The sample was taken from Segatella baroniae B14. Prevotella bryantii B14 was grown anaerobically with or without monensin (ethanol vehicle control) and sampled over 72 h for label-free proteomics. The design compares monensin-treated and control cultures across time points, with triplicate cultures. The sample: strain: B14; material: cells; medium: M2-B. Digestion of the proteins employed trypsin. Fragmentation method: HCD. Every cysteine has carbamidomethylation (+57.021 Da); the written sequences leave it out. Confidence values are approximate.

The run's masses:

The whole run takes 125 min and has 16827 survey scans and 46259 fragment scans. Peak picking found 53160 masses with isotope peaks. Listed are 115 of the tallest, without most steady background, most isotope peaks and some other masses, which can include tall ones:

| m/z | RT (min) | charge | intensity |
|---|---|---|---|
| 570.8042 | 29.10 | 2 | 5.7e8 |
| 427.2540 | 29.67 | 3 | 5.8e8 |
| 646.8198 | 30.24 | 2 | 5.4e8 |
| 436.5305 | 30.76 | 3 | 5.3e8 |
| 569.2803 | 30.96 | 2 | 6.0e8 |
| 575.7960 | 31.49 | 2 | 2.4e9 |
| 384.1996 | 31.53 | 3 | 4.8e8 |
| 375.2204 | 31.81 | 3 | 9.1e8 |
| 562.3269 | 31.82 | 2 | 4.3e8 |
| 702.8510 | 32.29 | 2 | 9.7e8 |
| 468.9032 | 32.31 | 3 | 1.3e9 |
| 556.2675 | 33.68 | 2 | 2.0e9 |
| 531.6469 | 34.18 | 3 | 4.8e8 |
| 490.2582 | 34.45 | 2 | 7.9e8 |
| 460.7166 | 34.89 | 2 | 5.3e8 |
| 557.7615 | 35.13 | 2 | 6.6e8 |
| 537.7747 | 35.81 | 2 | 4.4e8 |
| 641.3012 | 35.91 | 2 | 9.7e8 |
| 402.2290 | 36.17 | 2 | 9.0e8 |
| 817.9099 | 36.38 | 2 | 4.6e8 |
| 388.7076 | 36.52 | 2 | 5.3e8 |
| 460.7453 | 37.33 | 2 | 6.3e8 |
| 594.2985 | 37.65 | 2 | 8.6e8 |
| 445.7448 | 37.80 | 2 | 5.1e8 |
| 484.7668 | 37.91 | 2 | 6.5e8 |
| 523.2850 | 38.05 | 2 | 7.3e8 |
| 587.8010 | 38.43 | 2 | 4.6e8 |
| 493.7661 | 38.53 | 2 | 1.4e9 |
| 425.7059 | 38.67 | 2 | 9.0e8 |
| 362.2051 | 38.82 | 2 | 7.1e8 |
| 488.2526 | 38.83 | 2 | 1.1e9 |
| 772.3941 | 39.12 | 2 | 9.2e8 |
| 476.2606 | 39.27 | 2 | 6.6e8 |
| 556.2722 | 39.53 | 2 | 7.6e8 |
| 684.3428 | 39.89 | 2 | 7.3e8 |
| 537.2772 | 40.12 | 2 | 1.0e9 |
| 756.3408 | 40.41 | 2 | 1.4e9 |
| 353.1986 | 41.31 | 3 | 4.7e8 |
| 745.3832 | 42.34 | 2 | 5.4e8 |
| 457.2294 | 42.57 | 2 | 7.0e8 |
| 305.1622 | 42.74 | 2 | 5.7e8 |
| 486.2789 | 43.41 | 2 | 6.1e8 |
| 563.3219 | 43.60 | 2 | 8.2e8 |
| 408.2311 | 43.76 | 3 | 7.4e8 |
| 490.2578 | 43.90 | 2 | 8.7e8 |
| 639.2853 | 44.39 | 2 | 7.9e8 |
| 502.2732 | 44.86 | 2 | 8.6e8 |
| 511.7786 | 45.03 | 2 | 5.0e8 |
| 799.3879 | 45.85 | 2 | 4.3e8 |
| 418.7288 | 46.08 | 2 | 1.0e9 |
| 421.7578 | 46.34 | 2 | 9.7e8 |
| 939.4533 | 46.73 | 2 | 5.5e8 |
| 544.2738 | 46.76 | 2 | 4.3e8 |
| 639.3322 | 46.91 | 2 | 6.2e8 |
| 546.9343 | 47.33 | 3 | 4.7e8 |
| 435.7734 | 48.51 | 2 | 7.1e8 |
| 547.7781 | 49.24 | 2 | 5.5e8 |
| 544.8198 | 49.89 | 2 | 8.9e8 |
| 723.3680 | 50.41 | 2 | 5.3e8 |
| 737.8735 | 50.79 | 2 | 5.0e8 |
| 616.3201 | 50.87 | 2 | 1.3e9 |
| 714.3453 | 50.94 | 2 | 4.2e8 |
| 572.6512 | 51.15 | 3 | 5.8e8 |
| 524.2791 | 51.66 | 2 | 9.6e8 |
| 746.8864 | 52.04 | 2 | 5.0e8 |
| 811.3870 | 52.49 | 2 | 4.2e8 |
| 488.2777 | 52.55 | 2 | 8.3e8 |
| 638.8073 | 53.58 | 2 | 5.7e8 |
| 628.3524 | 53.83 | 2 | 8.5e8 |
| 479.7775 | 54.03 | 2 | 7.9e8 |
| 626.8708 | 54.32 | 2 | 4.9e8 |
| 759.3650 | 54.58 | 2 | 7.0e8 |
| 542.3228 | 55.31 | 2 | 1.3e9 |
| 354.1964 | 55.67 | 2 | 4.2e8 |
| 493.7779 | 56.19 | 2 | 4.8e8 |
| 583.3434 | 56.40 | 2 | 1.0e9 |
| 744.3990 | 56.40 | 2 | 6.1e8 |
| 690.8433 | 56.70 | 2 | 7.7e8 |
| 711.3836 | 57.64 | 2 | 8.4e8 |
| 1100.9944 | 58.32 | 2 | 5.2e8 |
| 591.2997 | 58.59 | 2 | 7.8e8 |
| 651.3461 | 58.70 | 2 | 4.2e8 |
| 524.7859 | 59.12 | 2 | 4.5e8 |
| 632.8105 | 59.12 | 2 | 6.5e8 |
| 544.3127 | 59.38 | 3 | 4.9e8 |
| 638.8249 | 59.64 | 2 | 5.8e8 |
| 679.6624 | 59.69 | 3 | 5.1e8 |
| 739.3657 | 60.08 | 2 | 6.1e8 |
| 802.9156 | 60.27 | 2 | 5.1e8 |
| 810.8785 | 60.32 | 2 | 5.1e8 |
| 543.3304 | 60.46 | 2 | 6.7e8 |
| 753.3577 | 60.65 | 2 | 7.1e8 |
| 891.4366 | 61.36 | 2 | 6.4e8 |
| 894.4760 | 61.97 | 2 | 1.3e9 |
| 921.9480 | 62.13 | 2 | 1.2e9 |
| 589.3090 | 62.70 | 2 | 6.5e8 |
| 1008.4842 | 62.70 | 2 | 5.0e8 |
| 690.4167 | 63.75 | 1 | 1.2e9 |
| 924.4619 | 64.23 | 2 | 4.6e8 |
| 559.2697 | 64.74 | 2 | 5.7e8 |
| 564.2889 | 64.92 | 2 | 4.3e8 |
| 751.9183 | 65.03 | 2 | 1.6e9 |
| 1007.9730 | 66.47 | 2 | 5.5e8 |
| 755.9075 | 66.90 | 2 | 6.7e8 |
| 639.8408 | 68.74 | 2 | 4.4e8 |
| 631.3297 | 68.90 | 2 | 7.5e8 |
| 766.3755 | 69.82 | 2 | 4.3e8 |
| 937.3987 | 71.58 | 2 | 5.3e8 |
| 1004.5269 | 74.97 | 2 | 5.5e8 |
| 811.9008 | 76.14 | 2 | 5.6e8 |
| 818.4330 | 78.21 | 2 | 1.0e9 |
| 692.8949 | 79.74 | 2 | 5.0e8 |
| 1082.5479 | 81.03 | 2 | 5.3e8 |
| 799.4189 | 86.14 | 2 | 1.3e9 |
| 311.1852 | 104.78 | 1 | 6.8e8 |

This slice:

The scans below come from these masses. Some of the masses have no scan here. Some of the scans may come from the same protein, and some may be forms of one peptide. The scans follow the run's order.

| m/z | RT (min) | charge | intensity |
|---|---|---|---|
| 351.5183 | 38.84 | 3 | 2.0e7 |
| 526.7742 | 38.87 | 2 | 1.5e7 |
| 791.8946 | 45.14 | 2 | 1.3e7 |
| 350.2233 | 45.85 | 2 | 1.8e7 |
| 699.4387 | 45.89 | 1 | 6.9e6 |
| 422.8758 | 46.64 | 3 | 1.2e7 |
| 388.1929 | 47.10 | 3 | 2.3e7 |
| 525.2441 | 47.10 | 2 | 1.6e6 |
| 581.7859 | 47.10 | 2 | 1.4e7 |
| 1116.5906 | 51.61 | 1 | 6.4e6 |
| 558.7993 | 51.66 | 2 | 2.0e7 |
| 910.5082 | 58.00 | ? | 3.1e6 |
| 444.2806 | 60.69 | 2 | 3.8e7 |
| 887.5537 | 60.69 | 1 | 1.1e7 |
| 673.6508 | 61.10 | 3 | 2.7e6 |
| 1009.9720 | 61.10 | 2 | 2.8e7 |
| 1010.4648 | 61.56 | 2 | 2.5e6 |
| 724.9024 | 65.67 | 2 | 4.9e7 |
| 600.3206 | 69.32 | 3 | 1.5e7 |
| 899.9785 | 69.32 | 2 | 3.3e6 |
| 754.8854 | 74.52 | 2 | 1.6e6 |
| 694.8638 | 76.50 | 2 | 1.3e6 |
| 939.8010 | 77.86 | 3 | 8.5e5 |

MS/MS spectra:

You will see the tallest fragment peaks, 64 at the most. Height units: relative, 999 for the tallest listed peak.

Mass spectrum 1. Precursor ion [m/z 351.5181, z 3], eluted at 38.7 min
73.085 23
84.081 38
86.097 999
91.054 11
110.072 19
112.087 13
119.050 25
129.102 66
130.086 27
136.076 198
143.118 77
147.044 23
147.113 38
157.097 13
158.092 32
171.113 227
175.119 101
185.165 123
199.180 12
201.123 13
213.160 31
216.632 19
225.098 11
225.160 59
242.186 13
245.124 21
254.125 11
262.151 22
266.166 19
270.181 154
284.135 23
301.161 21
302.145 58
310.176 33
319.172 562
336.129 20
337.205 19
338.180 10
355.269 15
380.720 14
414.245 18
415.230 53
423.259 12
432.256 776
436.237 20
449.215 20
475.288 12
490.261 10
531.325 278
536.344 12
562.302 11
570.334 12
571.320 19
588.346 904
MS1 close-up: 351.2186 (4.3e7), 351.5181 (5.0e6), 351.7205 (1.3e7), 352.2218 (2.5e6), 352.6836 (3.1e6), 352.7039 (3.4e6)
Best hit: YESHLIYK
Reliability: very strong
Other possibilities: none
Assigned peaks: [(84.081, "imm(K-17)"), (86.097, "imm(L/I)"), (110.072, "imm(H)"), (129.102, "y1-18"), (130.086, "y1-17"), (136.076, "imm(Y)"), (147.113, "y1"), (310.176, "y2"), (337.205, "y5(2+)"), (338.180, "int. SHL"), (380.720, "y6(2+)"), (423.259, "y3"), (436.237, "y7-18(2+)"), (536.344, "y4")]
Likely interfering peptide: LGVIGSR [z=2] - b2 171.113, y1 175.119, y2 262.151, b3 270.181, y3 319.172, y4 432.256, y5 531.325, y6 588.346

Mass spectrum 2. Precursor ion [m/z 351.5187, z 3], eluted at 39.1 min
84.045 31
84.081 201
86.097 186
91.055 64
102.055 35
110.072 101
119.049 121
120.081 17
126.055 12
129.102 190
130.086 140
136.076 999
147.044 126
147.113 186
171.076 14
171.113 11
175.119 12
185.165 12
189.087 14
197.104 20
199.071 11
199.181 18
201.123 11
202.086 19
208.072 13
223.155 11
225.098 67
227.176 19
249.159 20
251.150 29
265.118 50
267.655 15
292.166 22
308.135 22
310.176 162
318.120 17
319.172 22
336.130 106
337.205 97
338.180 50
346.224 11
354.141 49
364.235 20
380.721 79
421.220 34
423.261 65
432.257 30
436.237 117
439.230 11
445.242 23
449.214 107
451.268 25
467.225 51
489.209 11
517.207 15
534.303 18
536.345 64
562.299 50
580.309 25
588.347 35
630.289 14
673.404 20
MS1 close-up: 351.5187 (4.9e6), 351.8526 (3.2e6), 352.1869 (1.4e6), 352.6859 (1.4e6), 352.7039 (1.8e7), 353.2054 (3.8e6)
Same precursor as scan 1 and at about the same time. Shared peaks include scan 1's y1, y2, y3, y4, y5(2+) and y6(2+).
Best hit: YESHLIYK
Reliability: very strong
Other possibilities: none
Assigned peaks: [(84.045, "imm(E-18)"), (84.081, "imm(K-17)"), (86.097, "imm(L/I)"), (102.055, "imm(E)"), (110.072, "imm(H)"), (129.102, "y1-18"), (130.086, "y1-17"), (136.076, "imm(Y)"), (147.113, "y1"), (197.104, "int. SH-28"), (199.181, "int. LI-28"), (223.155, "int. HL-28"), (225.098, "int. SH"), (227.176, "int. LI"), (251.150, "int. HL"), (265.118, "a2"), (292.166, "y2-18"), (310.176, "y2"), (336.130, "int. ESH-18"), (337.205, "y5(2+)"), (338.180, "int. SHL"), (354.141, "int. ESH"), (364.235, "int. HLI"), (380.721, "y6(2+)"), (423.261, "y3"), (436.237, "y7-18(2+)"), (445.242, "y7(2+)"), (451.268, "int. SHLI"), (467.225, "int. ESHL"), (489.209, "a4"), (517.207, "b4"), (536.345, "y4"), (630.289, "b5"), (673.404, "y5")]

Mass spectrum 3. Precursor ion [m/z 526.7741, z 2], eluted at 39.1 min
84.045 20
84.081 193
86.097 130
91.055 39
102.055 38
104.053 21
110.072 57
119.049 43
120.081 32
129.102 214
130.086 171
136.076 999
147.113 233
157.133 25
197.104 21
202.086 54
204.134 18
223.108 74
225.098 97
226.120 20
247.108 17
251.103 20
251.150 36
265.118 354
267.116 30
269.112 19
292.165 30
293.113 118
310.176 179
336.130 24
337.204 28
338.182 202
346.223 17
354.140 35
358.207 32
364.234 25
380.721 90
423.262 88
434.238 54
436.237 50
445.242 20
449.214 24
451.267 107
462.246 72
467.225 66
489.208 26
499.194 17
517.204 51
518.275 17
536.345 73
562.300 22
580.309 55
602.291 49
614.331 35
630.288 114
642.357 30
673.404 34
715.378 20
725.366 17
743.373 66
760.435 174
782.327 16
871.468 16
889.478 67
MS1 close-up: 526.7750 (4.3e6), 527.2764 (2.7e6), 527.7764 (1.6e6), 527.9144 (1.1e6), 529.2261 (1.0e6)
The same neutral mass as scan 2, at another charge and at about the same time. The peaks in common include scan 2's y1, y2, y3, y4, y5, y5(2+), y6(2+) and y7(2+).
Best hit: YESHLIYK
Reliability: very strong
Other possibilities: none
Assigned peaks: [(84.045, "imm(E-18)"), (84.081, "imm(K-17)"), (86.097, "imm(L/I)"), (102.055, "imm(E)"), (110.072, "imm(H)"), (129.102, "y1-18"), (130.086, "y1-17"), (136.076, "imm(Y)"), (147.113, "y1"), (197.104, "int. SH-28"), (225.098, "int. SH"), (251.150, "int. HL"), (265.118, "a2"), (292.165, "y2-18"), (293.113, "b2"), (310.176, "y2"), (336.130, "int. ESH-18"), (337.204, "y5(2+)"), (338.182, "int. SHL"), (354.140, "int. ESH"), (364.234, "int. HLI"), (380.721, "y6(2+)"), (423.262, "y3"), (436.237, "y7-18(2+)"), (445.242, "y7(2+)"), (451.267, "int. SHLI"), (467.225, "int. ESHL"), (489.208, "a4"), (499.194, "b4-18"), (517.204, "b4"), (536.345, "y4"), (602.291, "a5"), (630.288, "b5"), (673.404, "y5"), (715.378, "a6"), (725.366, "b6-18"), (743.373, "b6"), (760.435, "y6"), (871.468, "y7-18"), (889.478, "y7")]

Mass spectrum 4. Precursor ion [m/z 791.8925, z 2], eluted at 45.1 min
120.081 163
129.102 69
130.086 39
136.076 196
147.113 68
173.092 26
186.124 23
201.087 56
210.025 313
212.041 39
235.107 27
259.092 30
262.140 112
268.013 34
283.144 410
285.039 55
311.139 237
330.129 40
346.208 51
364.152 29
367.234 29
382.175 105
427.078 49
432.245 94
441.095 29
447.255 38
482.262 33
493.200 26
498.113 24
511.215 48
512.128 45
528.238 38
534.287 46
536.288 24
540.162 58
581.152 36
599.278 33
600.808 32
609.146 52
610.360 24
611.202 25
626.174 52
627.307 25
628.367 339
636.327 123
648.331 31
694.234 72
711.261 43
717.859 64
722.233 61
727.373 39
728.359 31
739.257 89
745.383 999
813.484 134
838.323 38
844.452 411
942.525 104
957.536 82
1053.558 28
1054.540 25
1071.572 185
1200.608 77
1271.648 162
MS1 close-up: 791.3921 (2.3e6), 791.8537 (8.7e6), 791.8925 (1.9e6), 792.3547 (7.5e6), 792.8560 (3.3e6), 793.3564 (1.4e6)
Best hit: FYAEEEGKPVGIDK via the M+1 peak
Reliability: very strong
Other possibilities: none
Assigned peaks: [(120.081, "imm(F)"), (129.102, "y1-18"), (130.086, "y1-17"), (136.076, "imm(Y)"), (147.113, "y1"), (173.092, "int. AE-28"), (186.124, "int. GK"), (201.087, "int. AE"), (235.107, "int. YA"), (259.092, "int. EE"), (262.140, "y2"), (283.144, "a2"), (311.139, "b2"), (330.129, "int. AEE"), (364.152, "int. YAE"), (367.234, "int. PVGI"), (382.175, "b3"), (432.245, "y4"), (482.262, "int. PVGID"), (511.215, "b4"), (536.288, "y10(2+)"), (600.808, "y11(2+)"), (610.360, "y6-18"), (628.367, "y6"), (636.327, "y12(2+)"), (717.859, "y13(2+)"), (813.484, "y8"), (942.525, "y9"), (1053.558, "y10-18"), (1054.540, "y10-17"), (1071.572, "y10"), (1200.608, "y11"), (1271.648, "y12")]

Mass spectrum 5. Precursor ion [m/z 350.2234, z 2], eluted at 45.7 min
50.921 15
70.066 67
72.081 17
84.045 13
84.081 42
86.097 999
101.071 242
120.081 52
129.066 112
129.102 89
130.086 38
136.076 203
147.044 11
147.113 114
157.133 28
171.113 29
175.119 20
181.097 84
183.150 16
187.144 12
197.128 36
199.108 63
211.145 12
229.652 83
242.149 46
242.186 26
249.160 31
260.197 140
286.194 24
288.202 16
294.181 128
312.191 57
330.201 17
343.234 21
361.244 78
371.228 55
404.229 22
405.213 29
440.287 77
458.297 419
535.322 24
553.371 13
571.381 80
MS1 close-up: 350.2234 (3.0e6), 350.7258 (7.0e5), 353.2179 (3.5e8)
Best hit: GALPTLK
Reliability: strong
Other possibilities: none
Assigned peaks: [(70.066, "imm(P)"), (84.081, "imm(K-17)"), (86.097, "imm(L/I)"), (101.071, "a2"), (129.066, "b2"), (129.102, "y1-18"), (130.086, "y1-17"), (147.113, "y1"), (171.113, "int. PT-28"), (181.097, "int. PT-18"), (183.150, "int. LP-28"), (199.108, "int. PT"), (211.145, "int. LP"), (229.652, "y4(2+)"), (242.149, "b3"), (242.186, "y2-18"), (260.197, "y2"), (286.194, "y5(2+)"), (294.181, "int. LPT-18"), (312.191, "int. LPT"), (343.234, "y3-18"), (361.244, "y3"), (440.287, "y4-18"), (458.297, "y4"), (535.322, "b6-18"), (553.371, "y5-18"), (571.381, "y5")]

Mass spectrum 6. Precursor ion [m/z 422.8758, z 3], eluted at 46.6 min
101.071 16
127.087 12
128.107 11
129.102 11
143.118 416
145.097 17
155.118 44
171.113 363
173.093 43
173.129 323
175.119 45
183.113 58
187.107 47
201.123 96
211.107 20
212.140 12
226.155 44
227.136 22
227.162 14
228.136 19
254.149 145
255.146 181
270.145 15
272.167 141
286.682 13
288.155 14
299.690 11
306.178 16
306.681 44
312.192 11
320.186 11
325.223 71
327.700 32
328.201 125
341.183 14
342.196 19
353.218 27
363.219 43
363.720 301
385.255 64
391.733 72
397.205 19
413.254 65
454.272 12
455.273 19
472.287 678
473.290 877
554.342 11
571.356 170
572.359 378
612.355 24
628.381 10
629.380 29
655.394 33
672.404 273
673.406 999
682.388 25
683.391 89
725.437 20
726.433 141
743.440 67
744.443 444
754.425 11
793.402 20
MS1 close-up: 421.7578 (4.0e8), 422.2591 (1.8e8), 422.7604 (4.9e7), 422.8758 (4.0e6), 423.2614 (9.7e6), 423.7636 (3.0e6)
Best hit: DVTGTPMDFRK
Reliability: weak
Other possibilities: none
Assigned peaks: [(129.102, "y1-18"), (187.107, "a2"), (288.155, "a3"), (397.205, "y6(2+)"), (793.402, "y6")]
Likely interfering peptide: VATVSLPR [z=2] - b2 171.113, y1 175.119, y3 385.255, y4 472.287, y5 571.356, y6 672.404, y7 743.440

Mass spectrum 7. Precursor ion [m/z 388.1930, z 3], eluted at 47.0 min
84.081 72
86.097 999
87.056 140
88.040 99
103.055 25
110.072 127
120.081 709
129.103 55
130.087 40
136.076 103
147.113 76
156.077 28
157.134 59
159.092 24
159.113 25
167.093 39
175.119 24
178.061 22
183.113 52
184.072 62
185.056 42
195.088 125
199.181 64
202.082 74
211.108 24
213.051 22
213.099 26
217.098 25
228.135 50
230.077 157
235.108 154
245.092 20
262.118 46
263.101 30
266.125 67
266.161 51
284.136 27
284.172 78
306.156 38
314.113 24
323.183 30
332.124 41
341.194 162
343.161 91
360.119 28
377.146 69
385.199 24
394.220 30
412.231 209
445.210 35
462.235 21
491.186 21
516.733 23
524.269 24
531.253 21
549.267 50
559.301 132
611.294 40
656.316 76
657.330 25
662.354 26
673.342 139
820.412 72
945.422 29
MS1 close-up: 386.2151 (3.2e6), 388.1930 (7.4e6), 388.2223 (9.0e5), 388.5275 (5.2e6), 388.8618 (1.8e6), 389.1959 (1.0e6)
Best hit: INDFNFAGHK
Reliability: very strong
Other possibilities: none
Assigned peaks: [(84.081, "imm(K-17)"), (86.097, "imm(L/I)"), (87.056, "imm(N)"), (88.040, "imm(D)"), (110.072, "imm(H)"), (120.081, "imm(F)"), (129.103, "y1-18"), (130.087, "y1-17"), (147.113, "y1"), (167.093, "int. GH-28"), (195.088, "int. GH"), (202.082, "int. ND-28"), (211.108, "b2-17"), (228.135, "b2"), (230.077, "int. ND"), (235.108, "int. DF-28"), (262.118, "int. FN"), (263.101, "int. DF"), (266.125, "int. AGH"), (266.161, "y2-18"), (284.172, "y2"), (323.183, "y3-18"), (341.194, "y3"), (343.161, "b3"), (377.146, "int. NDF"), (394.220, "y4-18"), (412.231, "y4"), (491.186, "int. NDFN"), (516.733, "y9-17(2+)"), (559.301, "y5"), (656.316, "y6-17"), (673.342, "y6"), (820.412, "y7")]

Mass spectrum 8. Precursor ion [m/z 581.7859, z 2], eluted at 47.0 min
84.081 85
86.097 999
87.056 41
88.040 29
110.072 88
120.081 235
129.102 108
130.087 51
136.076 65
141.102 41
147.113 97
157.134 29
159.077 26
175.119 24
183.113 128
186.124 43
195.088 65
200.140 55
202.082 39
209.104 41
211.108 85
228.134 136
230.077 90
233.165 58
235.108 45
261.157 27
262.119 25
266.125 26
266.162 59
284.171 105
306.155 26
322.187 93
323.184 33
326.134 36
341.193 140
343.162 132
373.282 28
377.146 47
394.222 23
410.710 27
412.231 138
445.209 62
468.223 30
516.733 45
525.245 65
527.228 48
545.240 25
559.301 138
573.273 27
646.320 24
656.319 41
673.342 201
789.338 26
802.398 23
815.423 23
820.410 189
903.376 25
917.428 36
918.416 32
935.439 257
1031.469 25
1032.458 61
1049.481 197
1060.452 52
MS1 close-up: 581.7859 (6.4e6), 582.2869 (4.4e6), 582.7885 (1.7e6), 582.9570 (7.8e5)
Same neutral mass as scan 7, in a different charge state and at about the same time. Recurring here: scan 7's b3, y1, y2, y3, y4, y5, y6 and y7.
Best hit: INDFNFAGHK
Reliability: very strong
Other possibilities: none
Assigned peaks: [(84.081, "imm(K-17)"), (86.097, "imm(L/I)"), (87.056, "imm(N)"), (88.040, "imm(D)"), (110.072, "imm(H)"), (120.081, "imm(F)"), (129.102, "y1-18"), (130.087, "y1-17"), (147.113, "y1"), (195.088, "int. GH"), (200.140, "a2"), (202.082, "int. ND-28"), (211.108, "b2-17"), (228.134, "b2"), (230.077, "int. ND"), (262.119, "int. FN"), (266.125, "int. AGH"), (266.162, "y2-18"), (284.171, "y2"), (323.184, "y3-18"), (326.134, "b3-17"), (341.193, "y3"), (343.162, "b3"), (377.146, "int. NDF"), (394.222, "y4-18"), (410.710, "y7(2+)"), (412.231, "y4"), (468.223, "y8(2+)"), (516.733, "y9-17(2+)"), (525.245, "y9(2+)"), (559.301, "y5"), (573.273, "precursor-17(2+)"), (656.319, "y6-17"), (673.342, "y6"), (820.410, "y7"), (917.428, "y8-18"), (918.416, "y8-17"), (935.439, "y8"), (1031.469, "y9-18"), (1032.458, "y9-17"), (1049.481, "y9")]

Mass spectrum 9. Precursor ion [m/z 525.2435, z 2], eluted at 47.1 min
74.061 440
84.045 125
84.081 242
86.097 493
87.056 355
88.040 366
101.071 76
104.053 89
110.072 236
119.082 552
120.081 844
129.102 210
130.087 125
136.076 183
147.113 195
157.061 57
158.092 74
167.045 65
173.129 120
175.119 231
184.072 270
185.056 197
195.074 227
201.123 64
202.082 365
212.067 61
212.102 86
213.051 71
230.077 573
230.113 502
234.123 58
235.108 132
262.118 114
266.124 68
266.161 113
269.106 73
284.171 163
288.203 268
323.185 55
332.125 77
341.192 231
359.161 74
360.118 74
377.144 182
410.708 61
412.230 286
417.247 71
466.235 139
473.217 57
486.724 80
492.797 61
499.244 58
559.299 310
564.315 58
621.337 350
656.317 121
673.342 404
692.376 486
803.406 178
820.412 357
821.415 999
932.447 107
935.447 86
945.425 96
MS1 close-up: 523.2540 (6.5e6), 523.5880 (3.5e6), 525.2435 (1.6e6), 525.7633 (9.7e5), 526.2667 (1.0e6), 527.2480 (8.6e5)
Relative to scan 7, this peptide measures about 113.08 Da lighter. The two peak together, so the shorter may have broken off the longer in the ion source. Recurring here: scan 7's y1, y2, y3, y4, y5, y6 and y7. Shifted by that mass: scan 7's b3 to 230.077 (b2 here).
Best hit: NDFNFAGHK
Reliability: very strong
Other possibilities: none
Assigned peaks: [(84.081, "imm(K-17)"), (87.056, "a1"), (88.040, "imm(D)"), (110.072, "imm(H)"), (120.081, "imm(F)"), (129.102, "y1-18"), (130.087, "y1-17"), (147.113, "y1"), (202.082, "a2"), (212.067, "b2-18"), (213.051, "b2-17"), (230.077, "b2"), (266.124, "int. AGH"), (266.161, "y2-18"), (284.171, "y2"), (323.185, "y3-18"), (341.192, "y3"), (360.118, "b3-17"), (377.144, "b3"), (410.708, "y7(2+)"), (412.230, "y4"), (559.299, "y5"), (656.317, "y6-17"), (673.342, "y6"), (820.412, "y7"), (935.447, "y8")]

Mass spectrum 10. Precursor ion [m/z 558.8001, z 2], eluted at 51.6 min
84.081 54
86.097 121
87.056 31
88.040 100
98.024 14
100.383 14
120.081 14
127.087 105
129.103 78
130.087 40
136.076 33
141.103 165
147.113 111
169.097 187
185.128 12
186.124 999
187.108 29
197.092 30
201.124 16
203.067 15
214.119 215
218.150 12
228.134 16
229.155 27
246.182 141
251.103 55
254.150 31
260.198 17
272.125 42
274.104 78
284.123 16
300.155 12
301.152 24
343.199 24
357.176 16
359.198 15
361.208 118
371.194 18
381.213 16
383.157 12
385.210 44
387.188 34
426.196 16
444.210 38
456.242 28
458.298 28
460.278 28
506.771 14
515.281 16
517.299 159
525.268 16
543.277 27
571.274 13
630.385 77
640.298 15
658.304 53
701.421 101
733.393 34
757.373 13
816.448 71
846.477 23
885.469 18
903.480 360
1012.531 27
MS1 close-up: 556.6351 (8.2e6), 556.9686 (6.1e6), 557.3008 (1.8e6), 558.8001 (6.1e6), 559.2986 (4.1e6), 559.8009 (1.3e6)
Best hit: NVSDALGVDVK
Reliability: very strong
Other possibilities: none
Assigned peaks: [(84.081, "imm(K-17)"), (86.097, "imm(L/I)"), (87.056, "a1"), (88.040, "imm(D)"), (129.103, "y1-18"), (130.087, "y1-17"), (147.113, "y1"), (169.097, "int. VS-18"), (185.128, "int. AL"), (186.124, "a2"), (187.108, "int. VS"), (197.092, "b2-17"), (203.067, "int. SD"), (214.119, "b2"), (229.155, "y2-17"), (246.182, "y2"), (272.125, "int. GVD"), (274.104, "int. SDA"), (284.123, "b3-17"), (300.155, "int. DAL"), (301.152, "b3"), (343.199, "y3-18"), (357.176, "int. DALG"), (361.208, "y3"), (371.194, "int. GVDV"), (385.210, "int. LGVD"), (387.188, "int. SDAL"), (460.278, "y4"), (517.299, "y5"), (630.385, "y6"), (640.298, "b7-17"), (701.421, "y7"), (816.448, "y8"), (885.469, "y9-18"), (903.480, "y9")]

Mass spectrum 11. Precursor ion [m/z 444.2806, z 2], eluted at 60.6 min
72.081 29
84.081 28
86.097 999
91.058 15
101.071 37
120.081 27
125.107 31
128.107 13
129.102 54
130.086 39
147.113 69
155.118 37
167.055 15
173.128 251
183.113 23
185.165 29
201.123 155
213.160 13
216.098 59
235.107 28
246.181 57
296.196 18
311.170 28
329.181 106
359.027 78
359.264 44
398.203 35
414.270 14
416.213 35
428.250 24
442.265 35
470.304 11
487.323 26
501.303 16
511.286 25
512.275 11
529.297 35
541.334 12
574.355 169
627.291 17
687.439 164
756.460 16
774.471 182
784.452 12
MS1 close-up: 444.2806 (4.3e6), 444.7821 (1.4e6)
Best hit: LSLSQIVK
Reliability: very strong
Other possibilities: none
Assigned peaks: [(72.081, "imm(V)"), (84.081, "imm(K-17)"), (86.097, "imm(L/I)"), (101.071, "imm(Q)"), (129.102, "y1-18"), (130.086, "y1-17"), (147.113, "y1"), (173.128, "a2"), (183.113, "b2-18"), (185.165, "int. IV-28"), (201.123, "b2"), (213.160, "int. IV"), (216.098, "int. SQ"), (246.181, "y2"), (296.196, "b3-18"), (311.170, "int. LSQ-18"), (329.181, "int. LSQ"), (359.264, "y3"), (416.213, "int. SLSQ"), (428.250, "int. SQIV"), (442.265, "int. LSQI"), (487.323, "y4"), (501.303, "a5"), (511.286, "b5-18"), (512.275, "b5-17"), (529.297, "b5"), (574.355, "y5"), (687.439, "y6"), (756.460, "y7-18"), (774.471, "y7")]

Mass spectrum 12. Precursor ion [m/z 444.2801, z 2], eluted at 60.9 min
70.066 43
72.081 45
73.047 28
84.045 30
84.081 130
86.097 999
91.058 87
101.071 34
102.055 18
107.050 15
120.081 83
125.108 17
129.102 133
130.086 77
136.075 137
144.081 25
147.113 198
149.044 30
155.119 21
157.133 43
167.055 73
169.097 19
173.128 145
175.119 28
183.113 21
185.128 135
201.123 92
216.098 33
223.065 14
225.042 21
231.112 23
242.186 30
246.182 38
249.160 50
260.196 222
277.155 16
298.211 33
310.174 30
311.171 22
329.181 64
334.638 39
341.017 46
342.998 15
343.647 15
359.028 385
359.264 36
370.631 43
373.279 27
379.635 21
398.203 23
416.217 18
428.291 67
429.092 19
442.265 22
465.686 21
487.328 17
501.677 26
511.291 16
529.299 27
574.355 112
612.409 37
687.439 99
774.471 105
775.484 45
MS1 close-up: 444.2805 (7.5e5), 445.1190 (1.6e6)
Same precursor as scan 11 and at about the same time. Recurring here: scan 11's b5, y1, y2, y3, y4, y5, y6 and y7.
Best hit: LSLSQIVK
Reliability: very strong
Other possibilities: none
Assigned peaks: [(72.081, "imm(V)"), (84.045, "imm(Q-17)"), (84.081, "imm(K-17)"), (86.097, "imm(L/I)"), (101.071, "imm(Q)"), (129.102, "y1-18"), (130.086, "y1-17"), (147.113, "y1"), (173.128, "a2"), (183.113, "b2-18"), (201.123, "b2"), (216.098, "int. SQ"), (246.182, "y2"), (311.171, "int. LSQ-18"), (329.181, "int. LSQ"), (359.264, "y3"), (442.265, "int. LSQI"), (487.328, "y4"), (511.291, "b5-18"), (529.299, "b5"), (574.355, "y5"), (687.439, "y6"), (774.471, "y7")]

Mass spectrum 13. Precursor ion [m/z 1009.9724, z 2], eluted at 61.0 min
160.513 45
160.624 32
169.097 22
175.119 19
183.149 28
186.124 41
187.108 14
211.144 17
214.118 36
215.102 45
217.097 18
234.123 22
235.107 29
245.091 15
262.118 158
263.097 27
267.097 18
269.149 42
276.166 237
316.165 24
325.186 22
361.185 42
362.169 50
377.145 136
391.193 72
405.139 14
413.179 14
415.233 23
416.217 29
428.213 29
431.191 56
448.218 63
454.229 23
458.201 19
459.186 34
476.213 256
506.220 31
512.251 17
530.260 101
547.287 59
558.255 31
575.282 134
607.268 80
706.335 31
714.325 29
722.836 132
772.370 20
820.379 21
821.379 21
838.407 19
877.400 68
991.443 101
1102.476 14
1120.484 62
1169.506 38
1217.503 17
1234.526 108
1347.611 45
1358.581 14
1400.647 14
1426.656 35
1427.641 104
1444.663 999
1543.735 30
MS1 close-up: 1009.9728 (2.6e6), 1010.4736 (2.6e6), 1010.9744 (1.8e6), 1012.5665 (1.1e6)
Best hit: VDFNVPLNENGNVTDDTR
Reliability: very strong
Other possibilities: none
Assigned peaks: [(175.119, "y1"), (183.149, "int. PL-28"), (186.124, "int. NV-28"), (187.108, "a2"), (211.144, "int. PL"), (214.118, "int. NV"), (215.102, "b2"), (234.123, "int. FN-28"), (262.118, "int. FN"), (276.166, "y2"), (325.186, "int. PLN"), (361.185, "int. FNV"), (362.169, "b3"), (377.145, "int. DFN"), (391.193, "y3"), (448.218, "a4"), (454.229, "int. PLNE"), (458.201, "b4-18"), (459.186, "b4-17"), (476.213, "b4"), (506.220, "y4"), (547.287, "a5"), (558.255, "b5-17"), (575.282, "b5"), (607.268, "y5"), (706.335, "y6"), (714.325, "y13-17(2+)"), (722.836, "y13(2+)"), (772.370, "y14(2+)"), (820.379, "y7"), (821.379, "y7 M+1"), (877.400, "y8"), (991.443, "y9"), (1102.476, "y10-18"), (1120.484, "y10"), (1217.503, "y11-17"), (1234.526, "y11"), (1347.611, "y12"), (1426.656, "y13-18"), (1427.641, "y13-17"), (1444.663, "y13"), (1543.735, "y14")]

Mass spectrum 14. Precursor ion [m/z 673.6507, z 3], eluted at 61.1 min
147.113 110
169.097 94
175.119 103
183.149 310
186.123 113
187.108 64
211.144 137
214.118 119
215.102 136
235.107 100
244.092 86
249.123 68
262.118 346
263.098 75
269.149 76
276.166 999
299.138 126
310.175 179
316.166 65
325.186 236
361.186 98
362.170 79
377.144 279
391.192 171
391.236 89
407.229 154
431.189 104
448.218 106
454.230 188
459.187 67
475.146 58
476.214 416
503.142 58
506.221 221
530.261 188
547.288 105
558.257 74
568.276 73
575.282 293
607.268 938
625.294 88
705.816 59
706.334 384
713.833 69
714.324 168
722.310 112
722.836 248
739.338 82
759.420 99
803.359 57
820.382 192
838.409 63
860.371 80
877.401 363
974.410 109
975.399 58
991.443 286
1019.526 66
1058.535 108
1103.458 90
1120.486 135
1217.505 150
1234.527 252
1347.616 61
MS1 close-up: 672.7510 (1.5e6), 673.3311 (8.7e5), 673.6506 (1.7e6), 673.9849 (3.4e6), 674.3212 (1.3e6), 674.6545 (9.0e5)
The same neutral mass as scan 13, at another charge and at about the same time. The peaks in common include scan 13's y6, y7, y8, y9, y10, y11, y12 and y13(2+).
Best hit: VDFNVPLNENGNVTDDTR
Reliability: very strong
Other possibilities: none
Assigned peaks: [(175.119, "y1"), (183.149, "int. PL-28"), (186.123, "int. NV-28"), (187.108, "a2"), (211.144, "int. PL"), (214.118, "int. NV"), (215.102, "b2"), (244.092, "int. NE"), (262.118, "int. FN"), (276.166, "y2"), (325.186, "int. PLN"), (361.186, "int. FNV"), (362.170, "b3"), (377.144, "int. DFN"), (391.192, "y3"), (448.218, "a4"), (454.230, "int. PLNE"), (459.187, "b4-17"), (476.214, "b4"), (506.221, "y4"), (547.288, "a5"), (558.257, "b5-17"), (568.276, "int. PLNEN"), (575.282, "b5"), (607.268, "y5"), (625.294, "int. PLNENG"), (706.334, "y6"), (713.833, "y13-18(2+)"), (714.324, "y13-17(2+)"), (722.836, "y13(2+)"), (803.359, "y7-17"), (820.382, "y7"), (860.371, "y8-17"), (877.401, "y8"), (974.410, "y9-17"), (991.443, "y9"), (1103.458, "y10-17"), (1120.486, "y10"), (1217.505, "y11-17"), (1234.527, "y11"), (1347.616, "y12")]

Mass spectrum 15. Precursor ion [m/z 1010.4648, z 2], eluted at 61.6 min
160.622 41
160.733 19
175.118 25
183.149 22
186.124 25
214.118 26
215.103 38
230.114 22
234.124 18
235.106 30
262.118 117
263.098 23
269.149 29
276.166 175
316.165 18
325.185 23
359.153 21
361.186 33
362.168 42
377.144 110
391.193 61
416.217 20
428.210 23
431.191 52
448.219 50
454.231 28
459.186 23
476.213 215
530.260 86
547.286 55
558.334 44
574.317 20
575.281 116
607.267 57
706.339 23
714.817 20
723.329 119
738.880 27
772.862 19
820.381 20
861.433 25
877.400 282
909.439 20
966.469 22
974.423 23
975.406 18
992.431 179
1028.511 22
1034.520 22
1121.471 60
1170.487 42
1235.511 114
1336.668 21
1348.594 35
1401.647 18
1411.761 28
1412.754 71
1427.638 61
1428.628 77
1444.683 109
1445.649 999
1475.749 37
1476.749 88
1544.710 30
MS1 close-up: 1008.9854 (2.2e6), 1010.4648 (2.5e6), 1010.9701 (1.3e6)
Relative to scan 14, this peptide measures about 0.98 Da heavier. Recurring here: that scan's b5, y1, y2, y3, y5, y6, y7 and y8. Shifted by that mass, divided by the ion's charge: that scan's y9 to 992.431, y10 to 1121.471, y11 to 1235.511, y12 to 1348.594, y13(2+) to 723.329.
Best hit: VDFNVPLNEN[Deamidated]GNVTDDTR
Reliability: very strong
Other possibilities: none
Assigned peaks: [(175.118, "y1"), (186.124, "int. NV-28"), (214.118, "int. NV"), (215.103, "b2"), (234.124, "int. FN-28"), (262.118, "int. FN"), (276.166, "y2"), (325.185, "int. PLN"), (361.186, "int. FNV"), (362.168, "b3"), (377.144, "int. DFN"), (391.193, "y3"), (448.219, "a4"), (454.231, "int. PLNE"), (459.186, "b4-17"), (476.213, "b4"), (547.286, "a5"), (575.281, "b5"), (607.267, "y5"), (706.339, "y6"), (714.817, "y13-17(2+)"), (723.329, "y13(2+)"), (772.862, "y14(2+)"), (820.381, "y7"), (877.400, "y8"), (974.423, "y9-18"), (975.406, "y9-17"), (992.431, "y9"), (1028.511, "b9"), (1121.471, "y10"), (1235.511, "y11"), (1348.594, "y12"), (1427.638, "y13-18"), (1428.628, "y13-17"), (1445.649, "y13"), (1544.710, "y14")]

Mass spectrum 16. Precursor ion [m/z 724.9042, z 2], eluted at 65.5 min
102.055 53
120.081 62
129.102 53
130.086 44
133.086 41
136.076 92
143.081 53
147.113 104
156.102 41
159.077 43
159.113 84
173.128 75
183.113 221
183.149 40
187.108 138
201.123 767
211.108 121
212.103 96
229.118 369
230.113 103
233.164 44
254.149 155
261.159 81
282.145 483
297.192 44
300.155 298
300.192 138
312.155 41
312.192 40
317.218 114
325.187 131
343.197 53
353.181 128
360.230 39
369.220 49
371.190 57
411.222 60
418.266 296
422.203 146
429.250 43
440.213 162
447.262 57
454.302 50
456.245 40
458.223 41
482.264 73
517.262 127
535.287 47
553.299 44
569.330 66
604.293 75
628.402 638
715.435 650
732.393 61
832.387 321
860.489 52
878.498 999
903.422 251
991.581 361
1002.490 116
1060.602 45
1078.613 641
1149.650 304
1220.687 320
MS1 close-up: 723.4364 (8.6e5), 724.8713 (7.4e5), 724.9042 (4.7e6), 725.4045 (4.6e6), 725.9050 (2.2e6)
Best hit: EVAASLYSPITGIK
Reliability: very strong
Other possibilities: none
Assigned peaks: [(102.055, "a1"), (129.102, "y1-18"), (130.086, "y1-17"), (136.076, "imm(Y)"), (143.081, "int. AA"), (147.113, "y1"), (159.077, "int. AS"), (201.123, "a2"), (211.108, "b2-18"), (212.103, "int. AAS-18"), (229.118, "b2"), (230.113, "int. AAS"), (282.145, "b3-18"), (300.155, "b3"), (300.192, "y3-17"), (312.192, "int. PIT"), (317.218, "y3"), (343.197, "a4"), (353.181, "b4-18"), (371.190, "b4"), (418.266, "y4"), (440.213, "b5-18"), (458.223, "b5"), (553.299, "b6-18"), (628.402, "y6"), (715.435, "y7"), (860.489, "y8-18"), (878.498, "y8"), (991.581, "y9"), (1060.602, "y10-18"), (1078.613, "y10"), (1149.650, "y11"), (1220.687, "y12")]
Likely interfering peptide: SVLFVAPMSPDGTK [z=2] - b2 187.108, b4 447.262, y5 517.262, y6 604.293, y8 832.387, y9 903.422, y10 1002.490

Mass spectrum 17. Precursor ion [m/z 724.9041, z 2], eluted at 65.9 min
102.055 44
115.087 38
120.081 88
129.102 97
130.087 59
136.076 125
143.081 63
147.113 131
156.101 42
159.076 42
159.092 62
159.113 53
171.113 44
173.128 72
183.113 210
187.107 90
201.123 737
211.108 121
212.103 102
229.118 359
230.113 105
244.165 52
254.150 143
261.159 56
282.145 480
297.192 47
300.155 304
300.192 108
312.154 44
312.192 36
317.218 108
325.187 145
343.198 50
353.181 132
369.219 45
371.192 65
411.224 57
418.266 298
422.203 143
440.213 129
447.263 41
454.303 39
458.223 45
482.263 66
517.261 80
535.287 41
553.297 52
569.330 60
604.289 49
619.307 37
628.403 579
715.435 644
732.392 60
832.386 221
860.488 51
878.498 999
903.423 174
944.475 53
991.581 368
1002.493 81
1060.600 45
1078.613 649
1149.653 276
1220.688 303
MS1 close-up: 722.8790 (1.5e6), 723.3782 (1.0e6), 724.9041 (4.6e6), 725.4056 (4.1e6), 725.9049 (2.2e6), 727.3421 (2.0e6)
The same precursor as scan 16 and at about the same time. The peaks in common include that scan's y4, y6, y7, y8, y9, y10, y11 and y12.
Best hit: EVAASLYSPITGIK
Reliability: very strong
Other possibilities: none
Assigned peaks: [(102.055, "a1"), (115.087, "int. AA-28"), (129.102, "y1-18"), (130.087, "y1-17"), (136.076, "imm(Y)"), (143.081, "int. AA"), (147.113, "y1"), (159.076, "int. AS"), (171.113, "int. VA"), (201.123, "a2"), (211.108, "b2-18"), (212.103, "int. AAS-18"), (229.118, "b2"), (230.113, "int. AAS"), (282.145, "b3-18"), (300.155, "b3"), (300.192, "y3-17"), (312.192, "int. PIT"), (317.218, "y3"), (343.198, "a4"), (353.181, "b4-18"), (371.192, "b4"), (418.266, "y4"), (440.213, "b5-18"), (458.223, "b5"), (553.297, "b6-18"), (628.403, "y6"), (715.435, "y7"), (860.488, "y8-18"), (878.498, "y8"), (991.581, "y9"), (1060.600, "y10-18"), (1078.613, "y10"), (1149.653, "y11"), (1220.688, "y12")]
Likely interfering peptide: SVLFVAPMSPDGTK [z=2] - b2 187.107, b4 447.263, y5 517.261, y8 832.386, y9 903.423, y10 1002.493

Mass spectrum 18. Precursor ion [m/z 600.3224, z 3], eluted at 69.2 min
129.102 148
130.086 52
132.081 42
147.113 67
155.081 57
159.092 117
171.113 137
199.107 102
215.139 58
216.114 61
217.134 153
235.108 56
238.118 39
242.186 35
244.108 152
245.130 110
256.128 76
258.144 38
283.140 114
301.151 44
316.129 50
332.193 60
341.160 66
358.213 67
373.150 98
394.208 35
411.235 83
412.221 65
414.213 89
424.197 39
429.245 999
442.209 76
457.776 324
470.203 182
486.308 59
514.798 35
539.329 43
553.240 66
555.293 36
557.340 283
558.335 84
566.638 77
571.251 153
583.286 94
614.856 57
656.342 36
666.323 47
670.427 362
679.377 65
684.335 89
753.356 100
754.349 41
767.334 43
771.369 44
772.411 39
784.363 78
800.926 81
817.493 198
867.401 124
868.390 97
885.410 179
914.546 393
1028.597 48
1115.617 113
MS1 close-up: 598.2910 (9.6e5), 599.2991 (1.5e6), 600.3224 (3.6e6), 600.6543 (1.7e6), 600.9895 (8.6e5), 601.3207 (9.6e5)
Best hit: TPGWEISNPFLKPGQK
Reliability: very strong
Other possibilities: none
Assigned peaks: [(129.102, "y1-18"), (130.086, "y1-17"), (147.113, "y1"), (155.081, "int. PG"), (159.092, "imm(W)"), (171.113, "a2"), (199.107, "b2"), (216.114, "int. GW-28"), (217.134, "int. PF-28"), (238.118, "b3-18"), (242.186, "int. LK"), (244.108, "int. GW"), (245.130, "int. PF"), (256.128, "b3"), (258.144, "y2-17"), (283.140, "int. PGQ"), (316.129, "int. WE"), (332.193, "y3"), (341.160, "int. PGW"), (358.213, "int. PFL"), (373.150, "int. GWE"), (411.235, "y4-18"), (412.221, "y4-17"), (414.213, "a4"), (424.197, "b4-18"), (429.245, "y4"), (442.209, "b4"), (457.776, "y8(2+)"), (470.203, "int. PGWE"), (486.308, "int. PFLK"), (514.798, "y9(2+)"), (553.240, "b5-18"), (557.340, "y5"), (566.638, "y15(3+)"), (571.251, "b5"), (583.286, "int. PGWEI"), (614.856, "y11(2+)"), (656.342, "a6"), (666.323, "b6-18"), (670.427, "y6"), (679.377, "y12(2+)"), (684.335, "b6"), (753.356, "b7-18"), (771.369, "b7"), (772.411, "y13(2+)"), (800.926, "y14(2+)"), (817.493, "y7"), (867.401, "b8-18"), (868.390, "b8-17"), (885.410, "b8"), (914.546, "y8"), (1028.597, "y9"), (1115.617, "y10")]

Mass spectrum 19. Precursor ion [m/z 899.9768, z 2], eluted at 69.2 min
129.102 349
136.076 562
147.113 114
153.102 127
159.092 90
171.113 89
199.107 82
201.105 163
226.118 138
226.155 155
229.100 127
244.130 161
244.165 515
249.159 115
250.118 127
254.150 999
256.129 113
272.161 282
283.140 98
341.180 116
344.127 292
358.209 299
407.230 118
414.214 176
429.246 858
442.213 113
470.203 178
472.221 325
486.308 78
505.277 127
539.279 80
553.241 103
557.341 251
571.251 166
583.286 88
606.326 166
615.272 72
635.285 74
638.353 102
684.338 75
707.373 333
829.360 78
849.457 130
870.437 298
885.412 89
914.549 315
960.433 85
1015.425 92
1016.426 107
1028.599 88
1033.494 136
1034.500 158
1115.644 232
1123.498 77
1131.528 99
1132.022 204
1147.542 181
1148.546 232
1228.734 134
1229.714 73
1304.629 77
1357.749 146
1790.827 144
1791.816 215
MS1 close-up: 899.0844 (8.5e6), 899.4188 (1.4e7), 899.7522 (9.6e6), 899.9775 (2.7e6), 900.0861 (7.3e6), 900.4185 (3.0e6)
Same neutral mass as scan 18, at another charge and at about the same time. The peaks in common include scan 18's b5, b6, b8, y1, y4, y5, y8 and y9.
Best hit: TPGWEISNPFLKPGQK
Reliability: very strong
Other possibilities: none
Assigned peaks: [(129.102, "y1-18"), (147.113, "y1"), (159.092, "imm(W)"), (171.113, "a2"), (199.107, "b2"), (256.129, "b3"), (283.140, "int. PGQ"), (414.214, "a4"), (429.246, "y4"), (442.213, "b4"), (470.203, "int. PGWE"), (486.308, "int. PFLK"), (553.241, "b5-18"), (557.341, "y5"), (571.251, "b5"), (583.286, "int. PGWEI"), (684.338, "b6"), (849.457, "y15(2+)"), (885.412, "b8"), (914.549, "y8"), (1028.599, "y9"), (1357.749, "y12")]
Likely interfering peptide: ASIYPMDKPMEEGVNYYTTFNPK [z=3] - y2 244.165, b3 272.161, y3 358.209, y4 505.277, y5 606.326, y6 707.373, y7 870.437, y8 1033.494, y9 1147.542

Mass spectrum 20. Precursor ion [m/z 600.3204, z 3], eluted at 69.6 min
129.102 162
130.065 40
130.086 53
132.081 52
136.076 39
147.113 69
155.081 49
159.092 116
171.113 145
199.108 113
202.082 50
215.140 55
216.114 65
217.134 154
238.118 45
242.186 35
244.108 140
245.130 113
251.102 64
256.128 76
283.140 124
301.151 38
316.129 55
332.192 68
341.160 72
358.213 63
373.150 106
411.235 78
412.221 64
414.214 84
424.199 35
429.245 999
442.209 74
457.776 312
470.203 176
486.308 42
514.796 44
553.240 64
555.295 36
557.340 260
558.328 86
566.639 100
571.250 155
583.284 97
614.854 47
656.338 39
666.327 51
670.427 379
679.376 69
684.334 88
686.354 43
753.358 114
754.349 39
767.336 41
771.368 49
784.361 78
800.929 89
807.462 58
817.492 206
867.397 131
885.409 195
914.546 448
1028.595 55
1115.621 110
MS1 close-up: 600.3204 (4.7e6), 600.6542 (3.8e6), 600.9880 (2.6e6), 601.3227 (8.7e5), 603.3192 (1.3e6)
The same neutral mass as scan 19, in a different charge state and at about the same time. Shared peaks include that scan's b5, b6, b8, y1, y4, y5, y8 and y9.
Best hit: TPGWEISNPFLKPGQK
Reliability: very strong
Other possibilities: none
Assigned peaks: [(129.102, "y1-18"), (130.086, "y1-17"), (147.113, "y1"), (155.081, "int. PG"), (159.092, "imm(W)"), (171.113, "a2"), (199.108, "b2"), (202.082, "int. SN"), (216.114, "int. GW-28"), (217.134, "int. PF-28"), (238.118, "b3-18"), (242.186, "int. LK"), (244.108, "int. GW"), (245.130, "int. PF"), (256.128, "b3"), (283.140, "int. PGQ"), (316.129, "int. WE"), (332.192, "y3"), (341.160, "int. PGW"), (358.213, "int. PFL"), (373.150, "int. GWE"), (411.235, "y4-18"), (412.221, "y4-17"), (414.214, "a4"), (424.199, "b4-18"), (429.245, "y4"), (442.209, "b4"), (457.776, "y8(2+)"), (470.203, "int. PGWE"), (486.308, "int. PFLK"), (514.796, "y9(2+)"), (553.240, "b5-18"), (557.340, "y5"), (566.639, "y15(3+)"), (571.250, "b5"), (583.284, "int. PGWEI"), (614.854, "y11(2+)"), (656.338, "a6"), (666.327, "b6-18"), (670.427, "y6"), (679.376, "y12(2+)"), (684.334, "b6"), (753.358, "b7-18"), (771.368, "b7"), (800.929, "y14(2+)"), (817.492, "y7"), (867.397, "b8-18"), (885.409, "b8"), (914.546, "y8"), (1028.595, "y9"), (1115.621, "y10")]

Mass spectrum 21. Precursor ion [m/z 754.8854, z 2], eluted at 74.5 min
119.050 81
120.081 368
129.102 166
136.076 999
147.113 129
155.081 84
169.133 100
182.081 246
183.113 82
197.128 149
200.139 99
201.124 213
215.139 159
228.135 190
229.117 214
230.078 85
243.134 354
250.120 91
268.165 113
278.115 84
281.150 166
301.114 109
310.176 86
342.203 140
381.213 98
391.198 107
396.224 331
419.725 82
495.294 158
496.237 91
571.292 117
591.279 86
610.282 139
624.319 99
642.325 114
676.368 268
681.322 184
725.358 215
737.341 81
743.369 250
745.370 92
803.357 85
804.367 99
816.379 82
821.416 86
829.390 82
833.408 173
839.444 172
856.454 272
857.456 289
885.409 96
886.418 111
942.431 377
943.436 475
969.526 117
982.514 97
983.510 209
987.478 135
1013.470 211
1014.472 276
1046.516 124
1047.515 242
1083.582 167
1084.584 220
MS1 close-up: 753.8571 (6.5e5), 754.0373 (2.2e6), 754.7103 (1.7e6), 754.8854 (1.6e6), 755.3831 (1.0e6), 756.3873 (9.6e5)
Best hit: LEVFTNEPGIQVY
Reliability: very strong
Other possibilities: none
Assigned peaks: [(120.081, "imm(F)"), (136.076, "imm(Y)"), (182.081, "y1"), (215.139, "a2"), (243.134, "b2"), (268.165, "int. PGI"), (281.150, "y2"), (342.203, "b3"), (391.198, "y3-18"), (396.224, "int. PGIQ"), (495.294, "int. PGIQV"), (676.368, "y6"), (816.379, "b7-17"), (833.408, "b7"), (987.478, "b9")]

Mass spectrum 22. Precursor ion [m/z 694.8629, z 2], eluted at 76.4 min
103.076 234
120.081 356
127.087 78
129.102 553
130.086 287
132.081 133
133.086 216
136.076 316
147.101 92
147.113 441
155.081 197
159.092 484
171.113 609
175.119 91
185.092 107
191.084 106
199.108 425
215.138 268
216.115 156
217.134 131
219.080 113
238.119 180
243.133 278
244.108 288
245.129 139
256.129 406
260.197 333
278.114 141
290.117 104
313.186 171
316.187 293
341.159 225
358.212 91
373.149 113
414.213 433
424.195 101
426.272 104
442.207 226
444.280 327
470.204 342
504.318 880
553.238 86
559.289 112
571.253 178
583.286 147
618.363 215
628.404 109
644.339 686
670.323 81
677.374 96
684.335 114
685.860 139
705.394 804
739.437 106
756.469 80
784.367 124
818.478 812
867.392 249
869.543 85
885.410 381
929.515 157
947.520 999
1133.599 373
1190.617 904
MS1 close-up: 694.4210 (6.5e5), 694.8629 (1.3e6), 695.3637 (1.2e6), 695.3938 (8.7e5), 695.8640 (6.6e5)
Compared with scan 19, this peptide measures about 410.23 Da lighter. The peaks in common include scan 19's b2, b3, b4, b5, b6, b8 and y1. Moved by the same mass, divided by the ion's charge: scan 19's y8 to 504.318 (y4 here), y9 to 618.363 (y5 here), y12 to 947.520 (y8 here), y15(2+) to 644.339 (y11(2+) here).
Best hit: TPGWEISNPFLK
Reliability: very strong
Other possibilities: none
Assigned peaks: [(120.081, "imm(F)"), (127.087, "int. PG-28"), (129.102, "y1-18"), (130.086, "y1-17"), (147.113, "y1"), (155.081, "int. PG"), (159.092, "imm(W)"), (171.113, "a2"), (199.108, "b2"), (215.138, "int. EI-28"), (216.115, "int. GW-28"), (217.134, "int. PF-28"), (238.119, "b3-18"), (243.133, "int. EI"), (244.108, "int. GW"), (245.129, "int. PF"), (256.129, "b3"), (260.197, "y2"), (341.159, "int. PGW"), (358.212, "int. PFL"), (373.149, "int. GWE"), (414.213, "a4"), (424.195, "b4-18"), (442.207, "b4"), (470.204, "int. PGWE"), (504.318, "y4"), (553.238, "b5-18"), (571.253, "b5"), (583.286, "int. PGWEI"), (618.363, "y5"), (644.339, "y11(2+)"), (670.323, "int. PGWEIS"), (684.335, "b6"), (685.860, "precursor-18(2+)"), (705.394, "y6"), (818.478, "y7"), (867.392, "b8-18"), (885.410, "b8"), (929.515, "y8-18"), (947.520, "y8"), (1133.599, "y9"), (1190.617, "y10")]

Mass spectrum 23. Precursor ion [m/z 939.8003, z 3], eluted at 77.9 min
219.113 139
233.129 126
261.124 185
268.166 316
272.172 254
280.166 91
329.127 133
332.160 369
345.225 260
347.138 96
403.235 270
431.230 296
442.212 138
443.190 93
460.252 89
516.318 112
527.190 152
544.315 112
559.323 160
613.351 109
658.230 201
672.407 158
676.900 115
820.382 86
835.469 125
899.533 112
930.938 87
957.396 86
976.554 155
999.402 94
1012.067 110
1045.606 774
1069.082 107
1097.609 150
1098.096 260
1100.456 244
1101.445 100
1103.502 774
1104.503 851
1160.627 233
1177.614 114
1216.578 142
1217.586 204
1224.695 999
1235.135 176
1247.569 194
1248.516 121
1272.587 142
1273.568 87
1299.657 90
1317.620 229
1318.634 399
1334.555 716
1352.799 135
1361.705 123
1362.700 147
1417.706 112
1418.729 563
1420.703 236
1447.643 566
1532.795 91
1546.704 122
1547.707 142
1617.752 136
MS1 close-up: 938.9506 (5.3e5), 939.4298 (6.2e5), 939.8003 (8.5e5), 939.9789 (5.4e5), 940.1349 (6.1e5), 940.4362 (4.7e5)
Best hit: FAEDCGNASDAAAALKPGEALLLENLR via the M+1 peak
Reliability: strong
Other possibilities: none
Assigned peaks: [(219.113, "b2"), (676.900, "y12(2+)"), (976.554, "y19(2+)"), (1012.067, "y20(2+)"), (1069.082, "y21(2+)"), (1097.609, "y22(2+)"), (1177.614, "y23(2+)"), (1224.695, "y11"), (1235.135, "y24(2+)"), (1299.657, "y25(2+)"), (1352.799, "y12")]

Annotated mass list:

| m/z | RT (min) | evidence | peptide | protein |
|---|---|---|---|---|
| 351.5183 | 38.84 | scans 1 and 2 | YESHLIYK | Aldose 1-epimerase (D8DYQ8) |
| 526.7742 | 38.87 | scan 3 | YESHLIYK | Aldose 1-epimerase (D8DYQ8) |
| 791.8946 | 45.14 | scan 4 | FYAEEEGKPVGIDK via the M+1 peak | pgk |
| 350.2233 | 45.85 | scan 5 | GALPTLK | pgk |
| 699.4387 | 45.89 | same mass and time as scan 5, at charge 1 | GALPTLK | pgk |
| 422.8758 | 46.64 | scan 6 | DVTGTPMDFRK (uncertain) | Aldose 1-epimerase (D8DYQ8), if the peptide is right |
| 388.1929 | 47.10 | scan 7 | INDFNFAGHK | pgk |
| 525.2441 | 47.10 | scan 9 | NDFNFAGHK | pgk |
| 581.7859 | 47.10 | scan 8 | INDFNFAGHK | pgk |
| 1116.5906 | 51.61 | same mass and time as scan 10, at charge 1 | NVSDALGVDVK | pgk |
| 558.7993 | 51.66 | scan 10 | NVSDALGVDVK | pgk |
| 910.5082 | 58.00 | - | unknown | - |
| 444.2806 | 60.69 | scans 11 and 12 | LSLSQIVK | pgk |
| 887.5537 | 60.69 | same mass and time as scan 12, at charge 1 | LSLSQIVK | pgk |
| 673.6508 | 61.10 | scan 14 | VDFNVPLNENGNVTDDTR | pgk |
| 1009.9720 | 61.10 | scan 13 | VDFNVPLNENGNVTDDTR | pgk |
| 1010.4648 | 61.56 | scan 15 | VDFNVPLNEN[Deamidated]GNVTDDTR | pgk |
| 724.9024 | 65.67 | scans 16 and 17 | EVAASLYSPITGIK | Aldose 1-epimerase (D8DYQ8) |
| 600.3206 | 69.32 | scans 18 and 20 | TPGWEISNPFLKPGQK | Aldose 1-epimerase (D8DYQ8) |
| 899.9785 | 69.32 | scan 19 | TPGWEISNPFLKPGQK | Aldose 1-epimerase (D8DYQ8) |
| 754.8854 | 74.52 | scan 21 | LEVFTNEPGIQVY | Aldose 1-epimerase (D8DYQ8) |
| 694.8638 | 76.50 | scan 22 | TPGWEISNPFLK | Aldose 1-epimerase (D8DYQ8) |
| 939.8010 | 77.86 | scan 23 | FAEDCGNASDAAAALKPGEALLLENLR via the M+1 peak | pgk |

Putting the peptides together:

- Scans 1, 2, 3, 16, 17, 18, 19, 20, 21 and 22: 5 peptides of Aldose 1-epimerase (PBR_2553, D8DYQ8, Segatella baroniae). These scans cover residues 302-328 and 369-392 of its 397 residues. Scan 6 may belong here too.
- Scans 4, 5, 7, 8, 9, 10, 11, 12, 13, 14, 15 and 23: 8 peptides of Phosphoglycerate kinase (pgk, D8DY78, Segatella baroniae). These scans cover residues 3-12, 17-34, 37-43 and 69-128 of its 417 residues.